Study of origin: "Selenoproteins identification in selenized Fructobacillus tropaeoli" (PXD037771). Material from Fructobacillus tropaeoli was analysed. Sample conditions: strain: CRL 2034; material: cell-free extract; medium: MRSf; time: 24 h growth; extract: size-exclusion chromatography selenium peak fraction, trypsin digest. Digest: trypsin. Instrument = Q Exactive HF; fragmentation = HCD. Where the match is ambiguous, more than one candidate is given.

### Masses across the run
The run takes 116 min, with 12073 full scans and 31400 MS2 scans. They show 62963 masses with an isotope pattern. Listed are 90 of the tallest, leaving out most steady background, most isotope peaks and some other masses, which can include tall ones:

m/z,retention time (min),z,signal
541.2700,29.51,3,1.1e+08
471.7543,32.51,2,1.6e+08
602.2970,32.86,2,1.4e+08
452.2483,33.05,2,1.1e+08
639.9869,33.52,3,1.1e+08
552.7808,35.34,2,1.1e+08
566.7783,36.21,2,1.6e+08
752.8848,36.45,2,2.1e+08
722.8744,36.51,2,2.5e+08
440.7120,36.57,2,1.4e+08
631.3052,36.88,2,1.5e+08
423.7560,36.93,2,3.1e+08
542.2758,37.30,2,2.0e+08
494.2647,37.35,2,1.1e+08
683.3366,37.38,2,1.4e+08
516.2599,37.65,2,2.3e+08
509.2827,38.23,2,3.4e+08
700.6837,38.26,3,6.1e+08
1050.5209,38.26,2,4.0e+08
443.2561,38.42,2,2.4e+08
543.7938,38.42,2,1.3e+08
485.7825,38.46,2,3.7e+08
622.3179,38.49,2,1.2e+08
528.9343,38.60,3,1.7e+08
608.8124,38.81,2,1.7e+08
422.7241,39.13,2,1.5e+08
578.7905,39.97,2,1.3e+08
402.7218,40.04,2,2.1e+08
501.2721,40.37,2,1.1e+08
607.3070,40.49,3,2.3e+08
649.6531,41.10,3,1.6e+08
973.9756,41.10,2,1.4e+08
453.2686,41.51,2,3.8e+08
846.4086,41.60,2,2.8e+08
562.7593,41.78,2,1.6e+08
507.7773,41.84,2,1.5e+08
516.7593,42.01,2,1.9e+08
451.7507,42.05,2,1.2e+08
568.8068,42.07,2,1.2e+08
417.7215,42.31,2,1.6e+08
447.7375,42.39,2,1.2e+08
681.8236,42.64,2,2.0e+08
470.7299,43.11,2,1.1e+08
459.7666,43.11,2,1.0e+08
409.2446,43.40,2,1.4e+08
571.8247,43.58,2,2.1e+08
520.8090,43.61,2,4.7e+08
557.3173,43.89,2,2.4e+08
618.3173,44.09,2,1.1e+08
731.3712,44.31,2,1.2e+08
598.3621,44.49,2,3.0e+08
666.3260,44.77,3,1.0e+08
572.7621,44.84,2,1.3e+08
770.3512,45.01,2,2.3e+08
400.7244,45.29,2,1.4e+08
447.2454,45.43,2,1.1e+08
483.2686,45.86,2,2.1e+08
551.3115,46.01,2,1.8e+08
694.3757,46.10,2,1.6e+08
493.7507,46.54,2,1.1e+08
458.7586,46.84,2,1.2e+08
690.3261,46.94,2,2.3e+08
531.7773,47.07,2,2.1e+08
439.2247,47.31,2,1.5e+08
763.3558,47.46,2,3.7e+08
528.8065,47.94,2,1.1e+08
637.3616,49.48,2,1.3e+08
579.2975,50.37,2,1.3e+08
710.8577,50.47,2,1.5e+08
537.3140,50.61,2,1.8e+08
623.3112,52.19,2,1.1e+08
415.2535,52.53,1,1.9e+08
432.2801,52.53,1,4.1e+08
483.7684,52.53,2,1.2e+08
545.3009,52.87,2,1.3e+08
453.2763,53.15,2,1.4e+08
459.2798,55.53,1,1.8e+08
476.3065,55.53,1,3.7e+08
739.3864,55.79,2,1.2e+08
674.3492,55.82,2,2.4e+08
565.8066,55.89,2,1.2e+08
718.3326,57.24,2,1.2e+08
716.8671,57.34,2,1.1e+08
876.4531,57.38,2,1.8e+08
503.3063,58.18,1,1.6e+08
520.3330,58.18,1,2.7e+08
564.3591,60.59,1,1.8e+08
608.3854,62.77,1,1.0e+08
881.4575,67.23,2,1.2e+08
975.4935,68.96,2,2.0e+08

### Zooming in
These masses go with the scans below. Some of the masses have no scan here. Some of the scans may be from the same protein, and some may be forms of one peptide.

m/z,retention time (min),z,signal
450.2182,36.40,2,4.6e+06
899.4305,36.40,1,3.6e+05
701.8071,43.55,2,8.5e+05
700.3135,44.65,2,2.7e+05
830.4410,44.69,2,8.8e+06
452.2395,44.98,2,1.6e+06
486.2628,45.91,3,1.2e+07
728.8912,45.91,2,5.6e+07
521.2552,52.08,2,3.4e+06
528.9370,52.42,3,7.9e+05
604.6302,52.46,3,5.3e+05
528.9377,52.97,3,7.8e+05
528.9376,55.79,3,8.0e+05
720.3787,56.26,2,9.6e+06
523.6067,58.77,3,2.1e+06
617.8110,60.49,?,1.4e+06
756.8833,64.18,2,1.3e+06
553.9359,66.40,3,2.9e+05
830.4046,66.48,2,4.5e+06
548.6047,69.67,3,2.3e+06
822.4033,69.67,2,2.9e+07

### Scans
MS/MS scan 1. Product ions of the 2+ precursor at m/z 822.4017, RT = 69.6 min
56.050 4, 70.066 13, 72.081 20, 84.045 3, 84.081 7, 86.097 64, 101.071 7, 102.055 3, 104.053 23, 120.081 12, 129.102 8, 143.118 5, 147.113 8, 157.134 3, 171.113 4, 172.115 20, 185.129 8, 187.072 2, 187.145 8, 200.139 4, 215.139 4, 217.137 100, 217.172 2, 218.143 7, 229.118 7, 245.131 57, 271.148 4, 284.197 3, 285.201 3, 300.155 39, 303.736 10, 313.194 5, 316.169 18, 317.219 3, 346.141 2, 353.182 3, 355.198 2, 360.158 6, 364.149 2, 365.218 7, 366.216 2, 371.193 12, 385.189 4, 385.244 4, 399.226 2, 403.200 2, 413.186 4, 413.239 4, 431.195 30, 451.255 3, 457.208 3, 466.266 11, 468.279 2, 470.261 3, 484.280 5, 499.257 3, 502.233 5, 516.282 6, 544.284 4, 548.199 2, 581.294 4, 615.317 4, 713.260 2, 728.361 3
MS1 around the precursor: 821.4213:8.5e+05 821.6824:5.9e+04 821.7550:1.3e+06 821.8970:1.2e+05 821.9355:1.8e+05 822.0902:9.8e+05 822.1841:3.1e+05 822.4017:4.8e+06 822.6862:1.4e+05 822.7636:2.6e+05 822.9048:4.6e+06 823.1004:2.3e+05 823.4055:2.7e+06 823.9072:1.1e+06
Suggested sequence: MLADLAVSDFDTFAK
Est. probability: 99%
From: Large ribosomal subunit protein bL20 (rplT, A0A3F3H048)
Marked peaks:
72.08  imm(V)
84.08  imm(K-NH3)
86.10  imm(L/I)
104.05  imm(M)
120.08  imm(F)
129.10  y1-H2O
143.12  AV-CO internal
147.11  y1
157.13  LA-CO internal
171.11  AV internal
185.13  LA internal
187.07  AD internal
200.14  y2-H2O
217.14  a2
229.12  DL internal
245.13  b2
284.20  LAV internal
300.16  LAD internal
316.17  b3
346.14  FDT-H2O internal
364.15  FDT internal
365.22  y3
371.19  ADLA internal
399.23  DLAV internal
403.20  a4
413.19  b4-H2O
413.24  LADL internal
431.20  b4
466.27  y4
516.28  a5
544.28  b5
581.29  y5
615.32  b6
728.36  y6

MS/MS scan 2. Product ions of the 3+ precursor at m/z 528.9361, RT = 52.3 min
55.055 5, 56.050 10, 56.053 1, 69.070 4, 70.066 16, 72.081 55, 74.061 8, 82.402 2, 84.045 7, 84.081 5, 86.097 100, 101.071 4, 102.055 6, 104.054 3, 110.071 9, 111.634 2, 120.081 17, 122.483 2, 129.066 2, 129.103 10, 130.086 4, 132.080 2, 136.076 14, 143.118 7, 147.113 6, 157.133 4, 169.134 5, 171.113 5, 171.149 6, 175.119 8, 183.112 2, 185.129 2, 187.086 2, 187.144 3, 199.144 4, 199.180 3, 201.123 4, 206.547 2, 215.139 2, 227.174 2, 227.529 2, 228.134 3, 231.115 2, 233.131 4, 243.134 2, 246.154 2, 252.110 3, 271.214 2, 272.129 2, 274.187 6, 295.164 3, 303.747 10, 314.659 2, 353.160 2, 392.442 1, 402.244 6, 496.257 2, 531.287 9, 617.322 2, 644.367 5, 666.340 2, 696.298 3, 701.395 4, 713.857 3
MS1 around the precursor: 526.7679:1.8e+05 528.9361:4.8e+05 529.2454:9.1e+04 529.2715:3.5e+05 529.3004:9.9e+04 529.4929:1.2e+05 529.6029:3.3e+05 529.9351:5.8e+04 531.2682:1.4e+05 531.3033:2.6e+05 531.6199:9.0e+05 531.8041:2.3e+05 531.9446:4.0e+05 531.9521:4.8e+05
Suggested sequence: LMHGLNM(ox)AGIELNR
Est. probability: 90%
From: Large ribosomal subunit protein bL20 (rplT, A0A3F3H048)
Marked peaks:
84.05  imm(E-H2O)
86.10  imm(L/I)
102.06  imm(E)
104.05  imm(M)
110.07  imm(H)
175.12  y1
402.24  y3
531.29  y4
644.37  y5
666.34  b6
701.40  y6

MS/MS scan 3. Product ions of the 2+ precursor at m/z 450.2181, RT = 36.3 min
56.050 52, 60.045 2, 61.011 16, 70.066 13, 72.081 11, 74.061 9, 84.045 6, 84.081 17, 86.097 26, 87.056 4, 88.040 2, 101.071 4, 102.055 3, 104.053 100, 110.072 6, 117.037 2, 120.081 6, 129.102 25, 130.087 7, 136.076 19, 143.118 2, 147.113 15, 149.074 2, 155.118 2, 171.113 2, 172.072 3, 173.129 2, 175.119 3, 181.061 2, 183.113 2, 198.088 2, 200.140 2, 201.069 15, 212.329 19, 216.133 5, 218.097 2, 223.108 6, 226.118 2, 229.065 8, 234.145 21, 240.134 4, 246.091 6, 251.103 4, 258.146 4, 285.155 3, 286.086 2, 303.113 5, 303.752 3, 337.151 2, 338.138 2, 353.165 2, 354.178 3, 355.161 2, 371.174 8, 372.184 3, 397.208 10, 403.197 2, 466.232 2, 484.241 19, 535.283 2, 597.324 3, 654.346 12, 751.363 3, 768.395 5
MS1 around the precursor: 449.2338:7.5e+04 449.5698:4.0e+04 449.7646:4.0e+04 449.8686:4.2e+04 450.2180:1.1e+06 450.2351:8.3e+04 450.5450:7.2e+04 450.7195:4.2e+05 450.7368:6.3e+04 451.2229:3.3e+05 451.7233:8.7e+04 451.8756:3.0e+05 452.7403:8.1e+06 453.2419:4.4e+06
Suggested sequence: MNGLSYSK
Est. probability: 99%
From: Large ribosomal subunit protein bL20 (rplT, A0A3F3H048)
Marked peaks:
60.05  imm(S)
84.08  imm(K-NH3)
86.10  imm(L/I)
87.06  imm(N)
104.05  imm(M)
129.10  y1-H2O
130.09  y1-NH3
136.08  imm(Y)
143.12  GL-CO internal
147.11  y1
171.11  GL internal
172.07  NG internal
216.13  y2-H2O
218.10  a2
223.11  SY-CO internal
229.07  b2-NH3
234.15  y2
240.13  GLS-H2O internal
246.09  b2
251.10  SY internal
258.15  GLS internal
285.16  NGL internal
286.09  b3-NH3
303.11  b3
338.14  SYS internal
397.21  y3
466.23  y4-H2O
484.24  y4
597.32  y5
654.35  y6
751.36  y7-NH3
768.40  y7

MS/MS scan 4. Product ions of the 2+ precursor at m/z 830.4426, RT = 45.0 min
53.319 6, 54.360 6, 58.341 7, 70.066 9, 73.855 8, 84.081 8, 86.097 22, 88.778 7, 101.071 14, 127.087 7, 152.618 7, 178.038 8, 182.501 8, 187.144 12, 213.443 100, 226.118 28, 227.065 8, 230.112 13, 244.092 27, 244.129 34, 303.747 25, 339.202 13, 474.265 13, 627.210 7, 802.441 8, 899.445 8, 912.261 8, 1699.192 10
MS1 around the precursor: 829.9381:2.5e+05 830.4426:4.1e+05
Suggested sequence: no confident match

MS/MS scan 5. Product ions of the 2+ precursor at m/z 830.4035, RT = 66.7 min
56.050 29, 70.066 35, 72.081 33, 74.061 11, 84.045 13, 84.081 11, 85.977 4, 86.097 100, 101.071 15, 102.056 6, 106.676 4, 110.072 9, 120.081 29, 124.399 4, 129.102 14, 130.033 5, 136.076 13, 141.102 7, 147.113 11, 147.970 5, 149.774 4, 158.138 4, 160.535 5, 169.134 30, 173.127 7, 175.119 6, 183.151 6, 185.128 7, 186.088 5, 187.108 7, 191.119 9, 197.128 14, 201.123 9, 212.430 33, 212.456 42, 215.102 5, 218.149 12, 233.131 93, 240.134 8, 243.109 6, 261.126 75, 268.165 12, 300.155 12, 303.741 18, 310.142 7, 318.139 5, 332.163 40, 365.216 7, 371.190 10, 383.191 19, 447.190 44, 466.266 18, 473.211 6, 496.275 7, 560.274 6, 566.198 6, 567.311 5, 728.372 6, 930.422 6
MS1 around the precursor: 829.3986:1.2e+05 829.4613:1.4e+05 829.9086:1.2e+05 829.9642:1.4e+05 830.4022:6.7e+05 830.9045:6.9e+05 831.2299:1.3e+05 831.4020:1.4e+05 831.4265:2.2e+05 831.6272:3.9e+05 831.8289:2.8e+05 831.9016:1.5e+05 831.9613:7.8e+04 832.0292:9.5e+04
Compared with scan 1, the neutral mass is about 16.00 Da heavier. Shared peaks include that scan's y1, y3 and y4. Moved by the same mass: that scan's b4 to 447.19, b5 to 560.27.
Suggested sequence: M(ox)LADLAVSDFDTFAK
Est. probability: 99%
From: Large ribosomal subunit protein bL20 (rplT, A0A3F3H048)
Marked peaks:
72.08  imm(V)
74.06  imm(T)
84.08  imm(K-NH3)
86.10  imm(L/I)
120.08  imm(F)
129.10  y1-H2O
147.11  y1
185.13  LA internal
187.11  VS internal
197.13  b2-CH4SO
201.12  y2-NH3
218.15  y2
233.13  a2
261.13  b2
268.17  b3-CH4SO
300.16  LAD internal
332.16  b3
365.22  y3
371.19  ADLA internal
383.19  b4-CH4SO
447.19  b4
466.27  y4
496.28  b5-CH4SO
560.27  b5
567.31  b6-CH4SO
930.42  y8

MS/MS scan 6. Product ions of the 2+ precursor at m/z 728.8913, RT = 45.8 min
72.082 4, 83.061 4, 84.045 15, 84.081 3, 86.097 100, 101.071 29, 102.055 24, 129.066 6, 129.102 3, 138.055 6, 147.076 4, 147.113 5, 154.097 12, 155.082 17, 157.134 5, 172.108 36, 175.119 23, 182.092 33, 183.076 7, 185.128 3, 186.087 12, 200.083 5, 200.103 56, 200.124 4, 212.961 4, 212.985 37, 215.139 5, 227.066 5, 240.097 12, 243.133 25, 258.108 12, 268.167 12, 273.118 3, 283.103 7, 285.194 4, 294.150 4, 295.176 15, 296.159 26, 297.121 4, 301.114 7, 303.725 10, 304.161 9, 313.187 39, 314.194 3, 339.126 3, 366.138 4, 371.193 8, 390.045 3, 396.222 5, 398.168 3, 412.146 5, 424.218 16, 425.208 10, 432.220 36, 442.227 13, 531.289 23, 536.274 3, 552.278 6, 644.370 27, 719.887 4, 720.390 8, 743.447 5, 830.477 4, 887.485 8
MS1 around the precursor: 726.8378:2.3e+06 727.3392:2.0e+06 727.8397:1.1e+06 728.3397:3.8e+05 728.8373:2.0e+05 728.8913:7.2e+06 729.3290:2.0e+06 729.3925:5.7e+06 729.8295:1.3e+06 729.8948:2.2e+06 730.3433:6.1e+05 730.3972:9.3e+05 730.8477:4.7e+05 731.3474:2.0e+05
Suggested sequence: QALEQGSVLVQER
Est. probability: 99%
From: Large ribosomal subunit protein bL20 (rplT, A0A3F3H048)
Marked peaks:
72.08  imm(V)
84.05  imm(E-H2O)
86.10  imm(L/I)
101.07  a1
102.06  imm(E)
157.13  AL-CO internal
172.11  a2
175.12  y1
182.09  b2-H2O
183.08  b2-NH3
185.13  AL internal
186.09  QG internal
200.10  b2
215.14  LE-CO internal
240.10  EQ-H2O internal
243.13  LE internal
258.11  EQ internal
273.12  QGS internal
285.19  a3
295.18  b3-H2O
296.16  b3-NH3
304.16  y2
313.19  b3
371.19  LEQ internal
424.22  b4-H2O
432.22  y3
442.23  b4
531.29  y4
552.28  b5-H2O
644.37  y5
719.89  precursor-H2O 2+
743.45  y6
830.48  y7
887.49  y8

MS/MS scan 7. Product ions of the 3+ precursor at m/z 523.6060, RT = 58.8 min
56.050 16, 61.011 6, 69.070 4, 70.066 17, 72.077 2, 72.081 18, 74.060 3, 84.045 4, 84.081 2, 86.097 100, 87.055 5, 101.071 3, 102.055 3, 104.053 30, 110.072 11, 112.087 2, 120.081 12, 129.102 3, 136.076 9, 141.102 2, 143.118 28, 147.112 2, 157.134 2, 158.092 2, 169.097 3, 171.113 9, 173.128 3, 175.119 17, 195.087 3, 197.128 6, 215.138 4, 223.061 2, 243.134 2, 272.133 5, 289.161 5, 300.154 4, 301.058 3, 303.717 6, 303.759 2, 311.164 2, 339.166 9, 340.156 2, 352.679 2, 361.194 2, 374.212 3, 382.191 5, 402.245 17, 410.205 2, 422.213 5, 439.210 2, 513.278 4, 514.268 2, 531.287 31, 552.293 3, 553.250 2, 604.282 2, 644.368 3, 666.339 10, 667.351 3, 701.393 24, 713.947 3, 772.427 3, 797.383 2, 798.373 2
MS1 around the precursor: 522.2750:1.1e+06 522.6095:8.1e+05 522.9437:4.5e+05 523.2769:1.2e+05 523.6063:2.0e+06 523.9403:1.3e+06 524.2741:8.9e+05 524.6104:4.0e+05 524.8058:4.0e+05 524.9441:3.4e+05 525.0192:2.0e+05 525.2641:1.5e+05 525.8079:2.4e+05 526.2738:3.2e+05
Against scan 2, this peptide measures about 15.99 Da lighter. The peaks in common include scan 2's b6, y1, y3, y4, y5 and y6.
Suggested sequence: LMHGLNMAGIELNR
Est. probability: 99%
From: Large ribosomal subunit protein bL20 (rplT, A0A3F3H048)
Marked peaks:
84.05  imm(E-H2O)
86.10  imm(L/I)
87.06  imm(N)
102.06  imm(E)
104.05  imm(M)
110.07  imm(H)
112.09  imm(R-NH3)
143.12  GL-CO internal
158.09  y1-NH3
171.11  GL internal
175.12  y1
195.09  HG internal
215.14  IE-CO internal
243.13  IE internal
272.13  y2-NH3
289.16  y2
300.15  GIE internal
382.19  b3
402.25  y3
422.21  HGLN internal
439.21  b4
513.28  y4-H2O
514.27  y4-NH3
531.29  y4
552.29  b5
644.37  y5
666.34  b6
701.39  y6
772.43  y7
797.38  b7

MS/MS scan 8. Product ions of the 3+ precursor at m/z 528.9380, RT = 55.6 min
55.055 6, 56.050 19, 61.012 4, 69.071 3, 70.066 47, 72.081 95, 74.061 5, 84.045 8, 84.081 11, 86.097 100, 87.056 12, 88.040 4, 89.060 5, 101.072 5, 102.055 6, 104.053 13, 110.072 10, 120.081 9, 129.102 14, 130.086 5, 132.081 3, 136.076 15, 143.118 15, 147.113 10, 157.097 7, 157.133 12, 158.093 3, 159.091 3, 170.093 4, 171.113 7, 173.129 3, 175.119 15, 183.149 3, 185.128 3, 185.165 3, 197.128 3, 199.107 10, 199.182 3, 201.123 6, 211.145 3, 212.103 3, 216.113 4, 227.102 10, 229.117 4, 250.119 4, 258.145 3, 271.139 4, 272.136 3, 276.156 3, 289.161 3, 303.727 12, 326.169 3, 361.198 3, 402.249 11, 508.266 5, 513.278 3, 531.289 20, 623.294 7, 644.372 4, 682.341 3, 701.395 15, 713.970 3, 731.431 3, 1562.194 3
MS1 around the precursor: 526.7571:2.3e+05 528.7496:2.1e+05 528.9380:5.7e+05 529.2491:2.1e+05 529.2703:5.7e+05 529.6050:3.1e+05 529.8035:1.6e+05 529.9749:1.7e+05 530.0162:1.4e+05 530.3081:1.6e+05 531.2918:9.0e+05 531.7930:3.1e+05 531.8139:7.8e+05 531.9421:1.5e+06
Same precursor as scan 2, but 3 min later. A modification may sit on another residue here, which would move the fragments between the two sites. The peaks in common include scan 2's y1, y3, y4, y5 and y6.
Suggested sequence: LM(ox)HGLNMAGIELNR
Est. probability: 50%
Other contenders: LMHGLNM(ox)AGIELNR [50%]
From: Large ribosomal subunit protein bL20 (rplT, A0A3F3H048)
Marked peaks under the best match:
84.05  imm(E-H2O)
86.10  imm(L/I)
87.06  imm(N)
102.06  imm(E)
104.05  imm(M)
110.07  imm(H)
158.09  y1-NH3
175.12  y1
197.13  b2-CH4SO
272.14  y2-NH3
289.16  y2
402.25  y3
513.28  y4-H2O
531.29  y4
644.37  y5
682.34  b6
701.40  y6

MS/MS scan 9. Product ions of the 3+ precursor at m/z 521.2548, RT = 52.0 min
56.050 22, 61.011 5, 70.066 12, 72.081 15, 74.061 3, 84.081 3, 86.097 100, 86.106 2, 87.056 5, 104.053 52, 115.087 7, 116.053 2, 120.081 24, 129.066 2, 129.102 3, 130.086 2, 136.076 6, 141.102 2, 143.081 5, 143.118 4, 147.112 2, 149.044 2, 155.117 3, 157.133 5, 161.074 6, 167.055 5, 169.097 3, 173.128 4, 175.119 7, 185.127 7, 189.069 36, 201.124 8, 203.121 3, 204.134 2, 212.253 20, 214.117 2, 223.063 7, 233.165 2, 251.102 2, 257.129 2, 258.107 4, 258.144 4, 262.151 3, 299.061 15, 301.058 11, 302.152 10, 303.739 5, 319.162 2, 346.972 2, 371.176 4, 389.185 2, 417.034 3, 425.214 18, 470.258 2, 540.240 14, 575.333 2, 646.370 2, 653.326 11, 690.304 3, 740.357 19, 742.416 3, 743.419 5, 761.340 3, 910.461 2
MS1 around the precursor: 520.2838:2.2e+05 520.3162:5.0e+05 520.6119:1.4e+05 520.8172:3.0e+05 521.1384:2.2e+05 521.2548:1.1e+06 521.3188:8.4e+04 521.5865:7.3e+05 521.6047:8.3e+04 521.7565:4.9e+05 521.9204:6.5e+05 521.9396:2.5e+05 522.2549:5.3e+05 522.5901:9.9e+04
Suggested sequence: unidentified
Part of the spectrum fits: AADLVNFAAGANEDGK (3+, m/z 521.59): b2 143.08, y1 147.11, y2 204.13, b3 258.11, y3 319.16, b5 470.26, y7 690.30, y8 761.34

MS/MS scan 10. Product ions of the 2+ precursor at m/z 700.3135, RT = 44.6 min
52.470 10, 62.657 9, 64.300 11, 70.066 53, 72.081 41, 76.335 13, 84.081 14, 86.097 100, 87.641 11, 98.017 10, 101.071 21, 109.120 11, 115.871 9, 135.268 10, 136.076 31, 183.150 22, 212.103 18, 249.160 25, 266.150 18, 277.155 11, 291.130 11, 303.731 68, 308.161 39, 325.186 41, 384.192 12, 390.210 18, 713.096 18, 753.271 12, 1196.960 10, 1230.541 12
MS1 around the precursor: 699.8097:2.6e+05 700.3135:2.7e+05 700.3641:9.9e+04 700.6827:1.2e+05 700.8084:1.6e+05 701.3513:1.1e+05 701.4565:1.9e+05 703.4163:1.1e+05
Suggested sequence: no reliable match

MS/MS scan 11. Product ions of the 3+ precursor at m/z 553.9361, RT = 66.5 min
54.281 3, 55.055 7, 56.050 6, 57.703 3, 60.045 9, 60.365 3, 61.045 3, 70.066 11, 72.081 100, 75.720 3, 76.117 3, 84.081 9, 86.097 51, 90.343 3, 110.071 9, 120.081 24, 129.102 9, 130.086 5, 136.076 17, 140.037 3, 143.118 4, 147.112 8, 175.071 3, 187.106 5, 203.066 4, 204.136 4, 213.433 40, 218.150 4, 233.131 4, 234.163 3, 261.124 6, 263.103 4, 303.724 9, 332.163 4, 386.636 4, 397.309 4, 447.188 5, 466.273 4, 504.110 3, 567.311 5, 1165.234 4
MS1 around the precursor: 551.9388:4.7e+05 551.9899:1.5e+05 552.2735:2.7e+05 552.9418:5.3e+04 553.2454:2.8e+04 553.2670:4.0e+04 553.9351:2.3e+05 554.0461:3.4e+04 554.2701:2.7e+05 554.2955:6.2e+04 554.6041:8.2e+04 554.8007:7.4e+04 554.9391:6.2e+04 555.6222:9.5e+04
Same neutral mass as scan 5, at another charge and at about the same time. The peaks in common include scan 5's b2, b3, b4, y1 and y2.
Suggested sequence: M(ox)LADLAVSDFDTFAK
Est. probability: 90%
From: Large ribosomal subunit protein bL20 (rplT, A0A3F3H048)
Marked peaks:
60.05  imm(S)
72.08  imm(V)
84.08  imm(K-NH3)
86.10  imm(L/I)
120.08  imm(F)
129.10  y1-H2O
130.09  y1-NH3
147.11  y1
175.07  SD-CO internal
187.11  VS internal
203.07  SD internal
218.15  y2
233.13  a2
261.12  b2
263.10  DF internal
332.16  b3
447.19  b4
567.31  b6-CH4SO

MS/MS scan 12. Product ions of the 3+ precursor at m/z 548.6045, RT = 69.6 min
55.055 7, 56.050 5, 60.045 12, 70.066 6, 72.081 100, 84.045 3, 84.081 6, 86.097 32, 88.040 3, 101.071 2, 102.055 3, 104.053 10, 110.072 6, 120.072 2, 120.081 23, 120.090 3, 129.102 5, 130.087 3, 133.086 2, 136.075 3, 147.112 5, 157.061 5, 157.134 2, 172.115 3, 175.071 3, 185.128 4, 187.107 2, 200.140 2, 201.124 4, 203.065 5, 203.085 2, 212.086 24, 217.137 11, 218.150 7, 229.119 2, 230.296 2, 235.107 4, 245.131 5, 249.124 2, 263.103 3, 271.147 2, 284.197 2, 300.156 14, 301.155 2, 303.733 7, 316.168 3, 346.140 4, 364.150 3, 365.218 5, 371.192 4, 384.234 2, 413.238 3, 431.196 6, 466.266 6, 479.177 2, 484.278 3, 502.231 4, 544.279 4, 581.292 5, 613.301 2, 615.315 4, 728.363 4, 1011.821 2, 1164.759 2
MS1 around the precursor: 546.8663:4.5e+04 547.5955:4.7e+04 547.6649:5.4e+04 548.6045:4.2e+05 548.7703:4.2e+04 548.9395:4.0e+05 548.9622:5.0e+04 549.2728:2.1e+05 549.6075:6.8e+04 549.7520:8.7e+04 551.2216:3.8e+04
The same neutral mass as scan 1, in a different charge state and at about the same time. The peaks in common include scan 1's b4, b5, b6, y1, y3, y4, y5 and y6.
Suggested sequence: MLADLAVSDFDTFAK
Est. probability: 99%
From: Large ribosomal subunit protein bL20 (rplT, A0A3F3H048)
Marked peaks:
60.05  imm(S)
72.08  imm(V)
84.08  imm(K-NH3)
86.10  imm(L/I)
88.04  imm(D)
104.05  imm(M)
120.08  imm(F)
129.10  y1-H2O
130.09  y1-NH3
147.11  y1
157.13  LA-CO internal
175.07  SD-CO internal
185.13  LA internal
187.11  VS internal
200.14  y2-H2O
201.12  y2-NH3
203.07  SD internal
217.14  a2
218.15  y2
229.12  DL internal
235.11  DF-CO internal
245.13  b2
249.12  TF internal
263.10  DF internal
284.20  LAV internal
300.16  LAD internal
316.17  b3
346.14  FDT-H2O internal
364.15  FDT internal
365.22  y3
371.19  ADLA internal
413.24  LADL internal
431.20  b4
466.27  y4
479.18  DFDT internal
544.28  b5
581.29  y5
615.32  b6
728.36  y6

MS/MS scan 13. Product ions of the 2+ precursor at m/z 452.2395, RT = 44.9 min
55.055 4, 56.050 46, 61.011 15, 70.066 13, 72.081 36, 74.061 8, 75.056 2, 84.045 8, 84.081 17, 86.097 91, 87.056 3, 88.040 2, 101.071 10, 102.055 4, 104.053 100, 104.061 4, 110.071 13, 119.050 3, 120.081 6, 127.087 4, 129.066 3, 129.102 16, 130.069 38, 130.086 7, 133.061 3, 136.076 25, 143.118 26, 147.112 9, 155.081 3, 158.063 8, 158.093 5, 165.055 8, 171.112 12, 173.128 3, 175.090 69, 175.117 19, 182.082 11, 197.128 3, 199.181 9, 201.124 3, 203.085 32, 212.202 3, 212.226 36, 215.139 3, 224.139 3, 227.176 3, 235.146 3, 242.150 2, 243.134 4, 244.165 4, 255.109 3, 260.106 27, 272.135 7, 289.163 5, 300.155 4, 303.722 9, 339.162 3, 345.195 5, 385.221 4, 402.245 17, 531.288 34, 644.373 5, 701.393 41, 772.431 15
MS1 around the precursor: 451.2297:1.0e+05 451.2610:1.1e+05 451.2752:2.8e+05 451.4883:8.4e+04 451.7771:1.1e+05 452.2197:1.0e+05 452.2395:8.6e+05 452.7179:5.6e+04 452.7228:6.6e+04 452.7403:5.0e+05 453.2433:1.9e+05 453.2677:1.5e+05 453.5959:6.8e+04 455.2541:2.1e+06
Compared with scan 7, the neutral mass is about 665.33 Da lighter. The peaks in common include scan 7's y1, y2, y3, y4, y5, y6 and y7.
Suggested sequence: MAGIELNR
Est. probability: 99%
From: Large ribosomal subunit protein bL20 (rplT, A0A3F3H048)
Marked peaks:
84.05  imm(E-H2O)
86.10  imm(L/I)
87.06  imm(N)
101.07  AG-CO internal
102.06  imm(E)
104.05  imm(M)
129.07  AG internal
143.12  GI-CO internal
158.09  y1-NH3
171.11  GI internal
175.09  a2
175.12  y1
203.09  b2
215.14  IE-CO internal
242.15  AGI internal
243.13  IE internal
260.11  b3
272.14  y2-NH3
289.16  y2
300.16  GIE internal
385.22  y3-NH3
402.25  y3
531.29  y4
644.37  y5
701.39  y6
772.43  y7

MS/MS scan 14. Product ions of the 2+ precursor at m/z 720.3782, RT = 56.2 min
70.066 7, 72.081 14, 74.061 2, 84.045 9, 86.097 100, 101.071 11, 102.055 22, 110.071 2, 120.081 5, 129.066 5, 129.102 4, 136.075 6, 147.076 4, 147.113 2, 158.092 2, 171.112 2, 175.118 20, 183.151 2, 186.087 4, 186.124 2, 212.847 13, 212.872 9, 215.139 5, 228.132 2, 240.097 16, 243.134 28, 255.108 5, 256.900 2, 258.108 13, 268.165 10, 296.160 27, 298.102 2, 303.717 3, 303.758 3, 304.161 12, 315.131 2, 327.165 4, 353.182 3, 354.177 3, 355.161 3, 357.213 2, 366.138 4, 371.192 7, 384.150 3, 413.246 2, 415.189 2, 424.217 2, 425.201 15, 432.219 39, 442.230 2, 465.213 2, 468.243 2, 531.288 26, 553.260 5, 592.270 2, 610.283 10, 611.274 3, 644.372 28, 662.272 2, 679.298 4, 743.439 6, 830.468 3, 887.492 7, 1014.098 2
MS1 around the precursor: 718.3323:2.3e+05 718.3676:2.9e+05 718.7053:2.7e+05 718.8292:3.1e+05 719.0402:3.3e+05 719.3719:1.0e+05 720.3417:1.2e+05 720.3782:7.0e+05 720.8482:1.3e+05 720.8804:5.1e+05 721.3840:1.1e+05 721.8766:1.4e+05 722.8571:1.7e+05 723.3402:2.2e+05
Against scan 6, this peptide measures about 17.03 Da lighter. Recurring here: that scan's y1, y2, y3, y4, y5, y6, y7 and y8. Shifted by that mass: that scan's b3 to 296.16, b4 to 425.20.
Suggested sequence: (pyro)-QALEQGSVLVQER
Est. probability: 99%
From: Large ribosomal subunit protein bL20 (rplT, A0A3F3H048)
Marked peaks:
72.08  imm(V)
84.05  a1
86.10  imm(L/I)
101.07  imm(Q)
102.06  imm(E)
158.09  y1-NH3
175.12  y1
186.09  QG internal
215.14  LE-CO internal
228.13  VQ internal
240.10  EQ-H2O internal
243.13  LE internal
258.11  EQ internal
268.17  a3
296.16  b3
304.16  y2
315.13  EQG internal
353.18  LEQ-H2O internal
357.21  GSVL internal
371.19  LEQ internal
415.19  y3-NH3
425.20  b4
432.22  y3
442.23  ALEQ internal
531.29  y4
553.26  b5
592.27  b6-H2O
610.28  b6
644.37  y5
679.30  b7-H2O
743.44  y6
830.47  y7
887.49  y8

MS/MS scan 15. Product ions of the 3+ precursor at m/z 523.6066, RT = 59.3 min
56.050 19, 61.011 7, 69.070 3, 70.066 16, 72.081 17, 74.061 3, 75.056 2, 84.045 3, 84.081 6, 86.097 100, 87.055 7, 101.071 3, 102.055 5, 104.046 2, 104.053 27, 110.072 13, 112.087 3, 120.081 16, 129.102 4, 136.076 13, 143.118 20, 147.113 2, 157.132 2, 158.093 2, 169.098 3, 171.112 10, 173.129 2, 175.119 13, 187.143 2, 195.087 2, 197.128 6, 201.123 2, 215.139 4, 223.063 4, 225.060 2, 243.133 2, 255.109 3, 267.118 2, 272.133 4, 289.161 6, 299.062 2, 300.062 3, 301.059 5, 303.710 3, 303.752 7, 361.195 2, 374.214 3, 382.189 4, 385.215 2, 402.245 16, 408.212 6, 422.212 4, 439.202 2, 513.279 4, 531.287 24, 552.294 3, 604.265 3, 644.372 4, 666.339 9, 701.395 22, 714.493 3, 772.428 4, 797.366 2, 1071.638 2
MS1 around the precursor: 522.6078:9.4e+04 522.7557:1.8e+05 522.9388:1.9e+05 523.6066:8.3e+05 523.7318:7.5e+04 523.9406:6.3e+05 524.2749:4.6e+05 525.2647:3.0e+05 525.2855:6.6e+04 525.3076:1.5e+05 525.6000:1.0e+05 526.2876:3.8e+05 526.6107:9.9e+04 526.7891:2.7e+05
Same precursor as scan 7 and at about the same time. Shared peaks include scan 7's b6, y1, y2, y3, y4, y5, y6 and y7.
Suggested sequence: LMHGLNMAGIELNR
Est. probability: 99%
From: Large ribosomal subunit protein bL20 (rplT, A0A3F3H048)
Marked peaks:
84.05  imm(E-H2O)
86.10  imm(L/I)
87.06  imm(N)
102.06  imm(E)
104.05  imm(M)
110.07  imm(H)
112.09  imm(R-NH3)
143.12  GL-CO internal
158.09  y1-NH3
171.11  GL internal
175.12  y1
195.09  HG internal
215.14  IE-CO internal
243.13  IE internal
272.13  y2-NH3
289.16  y2
382.19  b3
385.22  y3-NH3
402.25  y3
422.21  HGLN internal
513.28  y4-H2O
531.29  y4
552.29  b5
644.37  y5
666.34  b6
701.40  y6
772.43  y7

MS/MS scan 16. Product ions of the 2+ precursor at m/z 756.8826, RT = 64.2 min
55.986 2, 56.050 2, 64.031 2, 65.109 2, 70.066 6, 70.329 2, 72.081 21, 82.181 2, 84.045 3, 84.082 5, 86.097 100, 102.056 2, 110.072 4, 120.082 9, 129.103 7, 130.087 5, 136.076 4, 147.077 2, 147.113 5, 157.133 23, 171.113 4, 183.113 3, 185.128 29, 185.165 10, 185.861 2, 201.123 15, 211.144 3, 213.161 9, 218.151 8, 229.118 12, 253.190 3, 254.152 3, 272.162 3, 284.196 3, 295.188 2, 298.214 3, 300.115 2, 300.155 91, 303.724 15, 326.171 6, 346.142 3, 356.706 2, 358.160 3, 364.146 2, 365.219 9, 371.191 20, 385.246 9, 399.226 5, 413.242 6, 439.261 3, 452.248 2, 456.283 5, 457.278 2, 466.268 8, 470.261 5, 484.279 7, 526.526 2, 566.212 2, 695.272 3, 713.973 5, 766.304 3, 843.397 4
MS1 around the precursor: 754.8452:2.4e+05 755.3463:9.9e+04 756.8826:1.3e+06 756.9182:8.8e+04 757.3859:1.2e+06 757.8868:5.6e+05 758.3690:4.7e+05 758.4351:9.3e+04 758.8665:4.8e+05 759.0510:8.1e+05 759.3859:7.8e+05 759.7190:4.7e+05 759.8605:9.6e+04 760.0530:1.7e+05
Against scan 1, the neutral mass is about 131.04 Da lighter. Shared peaks include that scan's y1, y3 and y4. Moved by the same mass: scan 1's b3 to 185.13 (b2 here), b4 to 300.16 (b3 here), b5 to 413.24 (b4 here), b6 to 484.28 (b5 here).
Suggested sequence: LADLAVSDFDTFAK
Est. probability: 99%
From: Large ribosomal subunit protein bL20 (rplT, A0A3F3H048)
Marked peaks:
72.08  imm(V)
84.08  imm(K-NH3)
86.10  imm(L/I)
120.08  imm(F)
129.10  y1-H2O
130.09  y1-NH3
147.11  y1
157.13  a2
171.11  AV internal
185.13  b2
201.12  y2-NH3
218.15  y2
229.12  DL internal
272.16  a3
284.20  LAV internal
300.16  b3
365.22  y3
371.19  ADLA internal
385.25  a4
399.23  DLAV internal
413.24  b4
456.28  a5
466.27  y4
484.28  b5
843.40  y7

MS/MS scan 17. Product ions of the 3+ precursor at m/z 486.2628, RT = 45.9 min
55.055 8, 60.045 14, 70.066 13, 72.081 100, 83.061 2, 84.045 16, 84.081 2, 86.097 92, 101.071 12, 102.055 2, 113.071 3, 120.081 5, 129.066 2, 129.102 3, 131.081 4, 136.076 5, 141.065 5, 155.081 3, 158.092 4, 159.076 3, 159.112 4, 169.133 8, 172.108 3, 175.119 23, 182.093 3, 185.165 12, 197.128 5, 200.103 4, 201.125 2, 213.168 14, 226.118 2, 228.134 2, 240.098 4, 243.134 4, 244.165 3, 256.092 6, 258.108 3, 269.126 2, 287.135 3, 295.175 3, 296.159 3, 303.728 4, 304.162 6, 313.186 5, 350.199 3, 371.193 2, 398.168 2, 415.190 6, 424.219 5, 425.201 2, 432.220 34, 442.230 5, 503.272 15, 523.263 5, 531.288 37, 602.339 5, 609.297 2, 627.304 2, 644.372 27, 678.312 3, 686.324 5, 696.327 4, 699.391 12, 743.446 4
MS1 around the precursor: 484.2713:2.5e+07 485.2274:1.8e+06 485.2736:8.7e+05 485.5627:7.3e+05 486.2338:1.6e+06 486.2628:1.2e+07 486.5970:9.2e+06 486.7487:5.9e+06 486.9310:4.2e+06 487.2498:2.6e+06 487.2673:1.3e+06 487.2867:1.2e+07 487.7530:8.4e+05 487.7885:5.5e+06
Same neutral mass as scan 6, in a different charge state and at about the same time. Recurring here: scan 6's b3, b4, y1, y2, y3, y4, y5 and y6.
Suggested sequence: QALEQGSVLVQER
Est. probability: 99%
From: Large ribosomal subunit protein bL20 (rplT, A0A3F3H048)
Marked peaks:
60.05  imm(S)
72.08  imm(V)
84.05  imm(E-H2O)
86.10  imm(L/I)
101.07  a1
102.06  imm(E)
158.09  y1-NH3
172.11  a2
175.12  y1
182.09  b2-H2O
200.10  b2
228.13  VQ internal
240.10  EQ-H2O internal
243.13  LE internal
258.11  EQ internal
287.14  y2-NH3
295.18  b3-H2O
296.16  b3-NH3
304.16  y2
313.19  b3
371.19  LEQ internal
415.19  y3-NH3
424.22  b4-H2O
425.20  b4-NH3
432.22  y3
442.23  b4
531.29  y4
609.30  b6-H2O
627.30  b6
644.37  y5
696.33  b7-H2O
743.45  y6

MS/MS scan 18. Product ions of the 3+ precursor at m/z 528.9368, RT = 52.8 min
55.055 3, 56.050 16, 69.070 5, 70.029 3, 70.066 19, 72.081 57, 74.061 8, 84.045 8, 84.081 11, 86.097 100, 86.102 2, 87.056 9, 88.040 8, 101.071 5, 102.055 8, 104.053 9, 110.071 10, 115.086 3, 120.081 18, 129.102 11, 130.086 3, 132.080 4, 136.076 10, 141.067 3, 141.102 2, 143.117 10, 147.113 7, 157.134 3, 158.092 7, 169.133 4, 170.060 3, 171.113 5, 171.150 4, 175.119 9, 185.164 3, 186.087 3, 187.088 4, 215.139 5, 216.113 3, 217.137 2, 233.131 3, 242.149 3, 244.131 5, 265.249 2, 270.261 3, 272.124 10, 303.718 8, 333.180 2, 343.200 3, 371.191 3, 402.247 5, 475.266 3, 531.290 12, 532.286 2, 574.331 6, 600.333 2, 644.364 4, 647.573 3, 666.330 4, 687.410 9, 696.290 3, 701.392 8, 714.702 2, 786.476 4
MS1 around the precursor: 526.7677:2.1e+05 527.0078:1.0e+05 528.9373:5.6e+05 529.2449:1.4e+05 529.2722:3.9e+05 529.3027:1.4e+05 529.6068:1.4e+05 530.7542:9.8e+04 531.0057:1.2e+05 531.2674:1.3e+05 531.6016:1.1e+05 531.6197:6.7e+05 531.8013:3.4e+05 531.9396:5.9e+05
The same precursor as scan 2 and at about the same time. Recurring here: scan 2's b6, y1, y3, y4, y5 and y6.
Suggested sequence: LMHGLNM(ox)AGIELNR
Est. probability: 85%
Other contenders: another sequence or form [15%]
From: Large ribosomal subunit protein bL20 (rplT, A0A3F3H048)
Marked peaks:
84.05  imm(E-H2O)
86.10  imm(L/I)
87.06  imm(N)
102.06  imm(E)
104.05  imm(M)
110.07  imm(H)
158.09  y1-NH3
175.12  y1
217.14  a2
242.15  AGI internal
402.25  y3
531.29  y4
644.36  y5
666.33  b6
701.39  y6
Likely interfering peptide: DGVVLVNVSR (2+, m/z 529.30): b3 272.12, b4 371.19, y5 574.33, y6 687.41, y7 786.48

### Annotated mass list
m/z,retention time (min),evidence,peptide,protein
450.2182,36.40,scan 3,MNGLSYSK,rplT
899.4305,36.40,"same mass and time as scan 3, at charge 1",MNGLSYSK,rplT
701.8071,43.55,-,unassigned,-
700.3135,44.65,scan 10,unassigned,-
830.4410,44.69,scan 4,unassigned,-
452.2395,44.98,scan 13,MAGIELNR,rplT
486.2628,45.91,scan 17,QALEQGSVLVQER,rplT
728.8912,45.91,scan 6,QALEQGSVLVQER,rplT
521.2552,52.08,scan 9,unassigned,-
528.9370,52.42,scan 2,LMHGLNM(ox)AGIELNR,rplT
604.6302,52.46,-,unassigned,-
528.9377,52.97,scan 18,LMHGLNM(ox)AGIELNR,rplT
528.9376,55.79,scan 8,LM(ox)HGLNMAGIELNR (site uncertain),rplT
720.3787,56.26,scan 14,(pyro)-QALEQGSVLVQER,rplT
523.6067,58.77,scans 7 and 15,LMHGLNMAGIELNR,rplT
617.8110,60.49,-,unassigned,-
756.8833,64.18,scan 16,LADLAVSDFDTFAK,rplT
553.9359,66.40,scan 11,M(ox)LADLAVSDFDTFAK,rplT
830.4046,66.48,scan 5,M(ox)LADLAVSDFDTFAK,rplT
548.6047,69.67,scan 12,MLADLAVSDFDTFAK,rplT
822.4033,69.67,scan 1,MLADLAVSDFDTFAK,rplT

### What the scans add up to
- Scans 1, 2, 3, 5, 6, 7, 8, 11, 12, 13, 14, 15, 16, 17 and 18: 6 peptides of Large ribosomal subunit protein bL20 (rplT, A0A3F3H048). These scans cover residues 70-91, 93-107 and 114-126 of its 139 residues.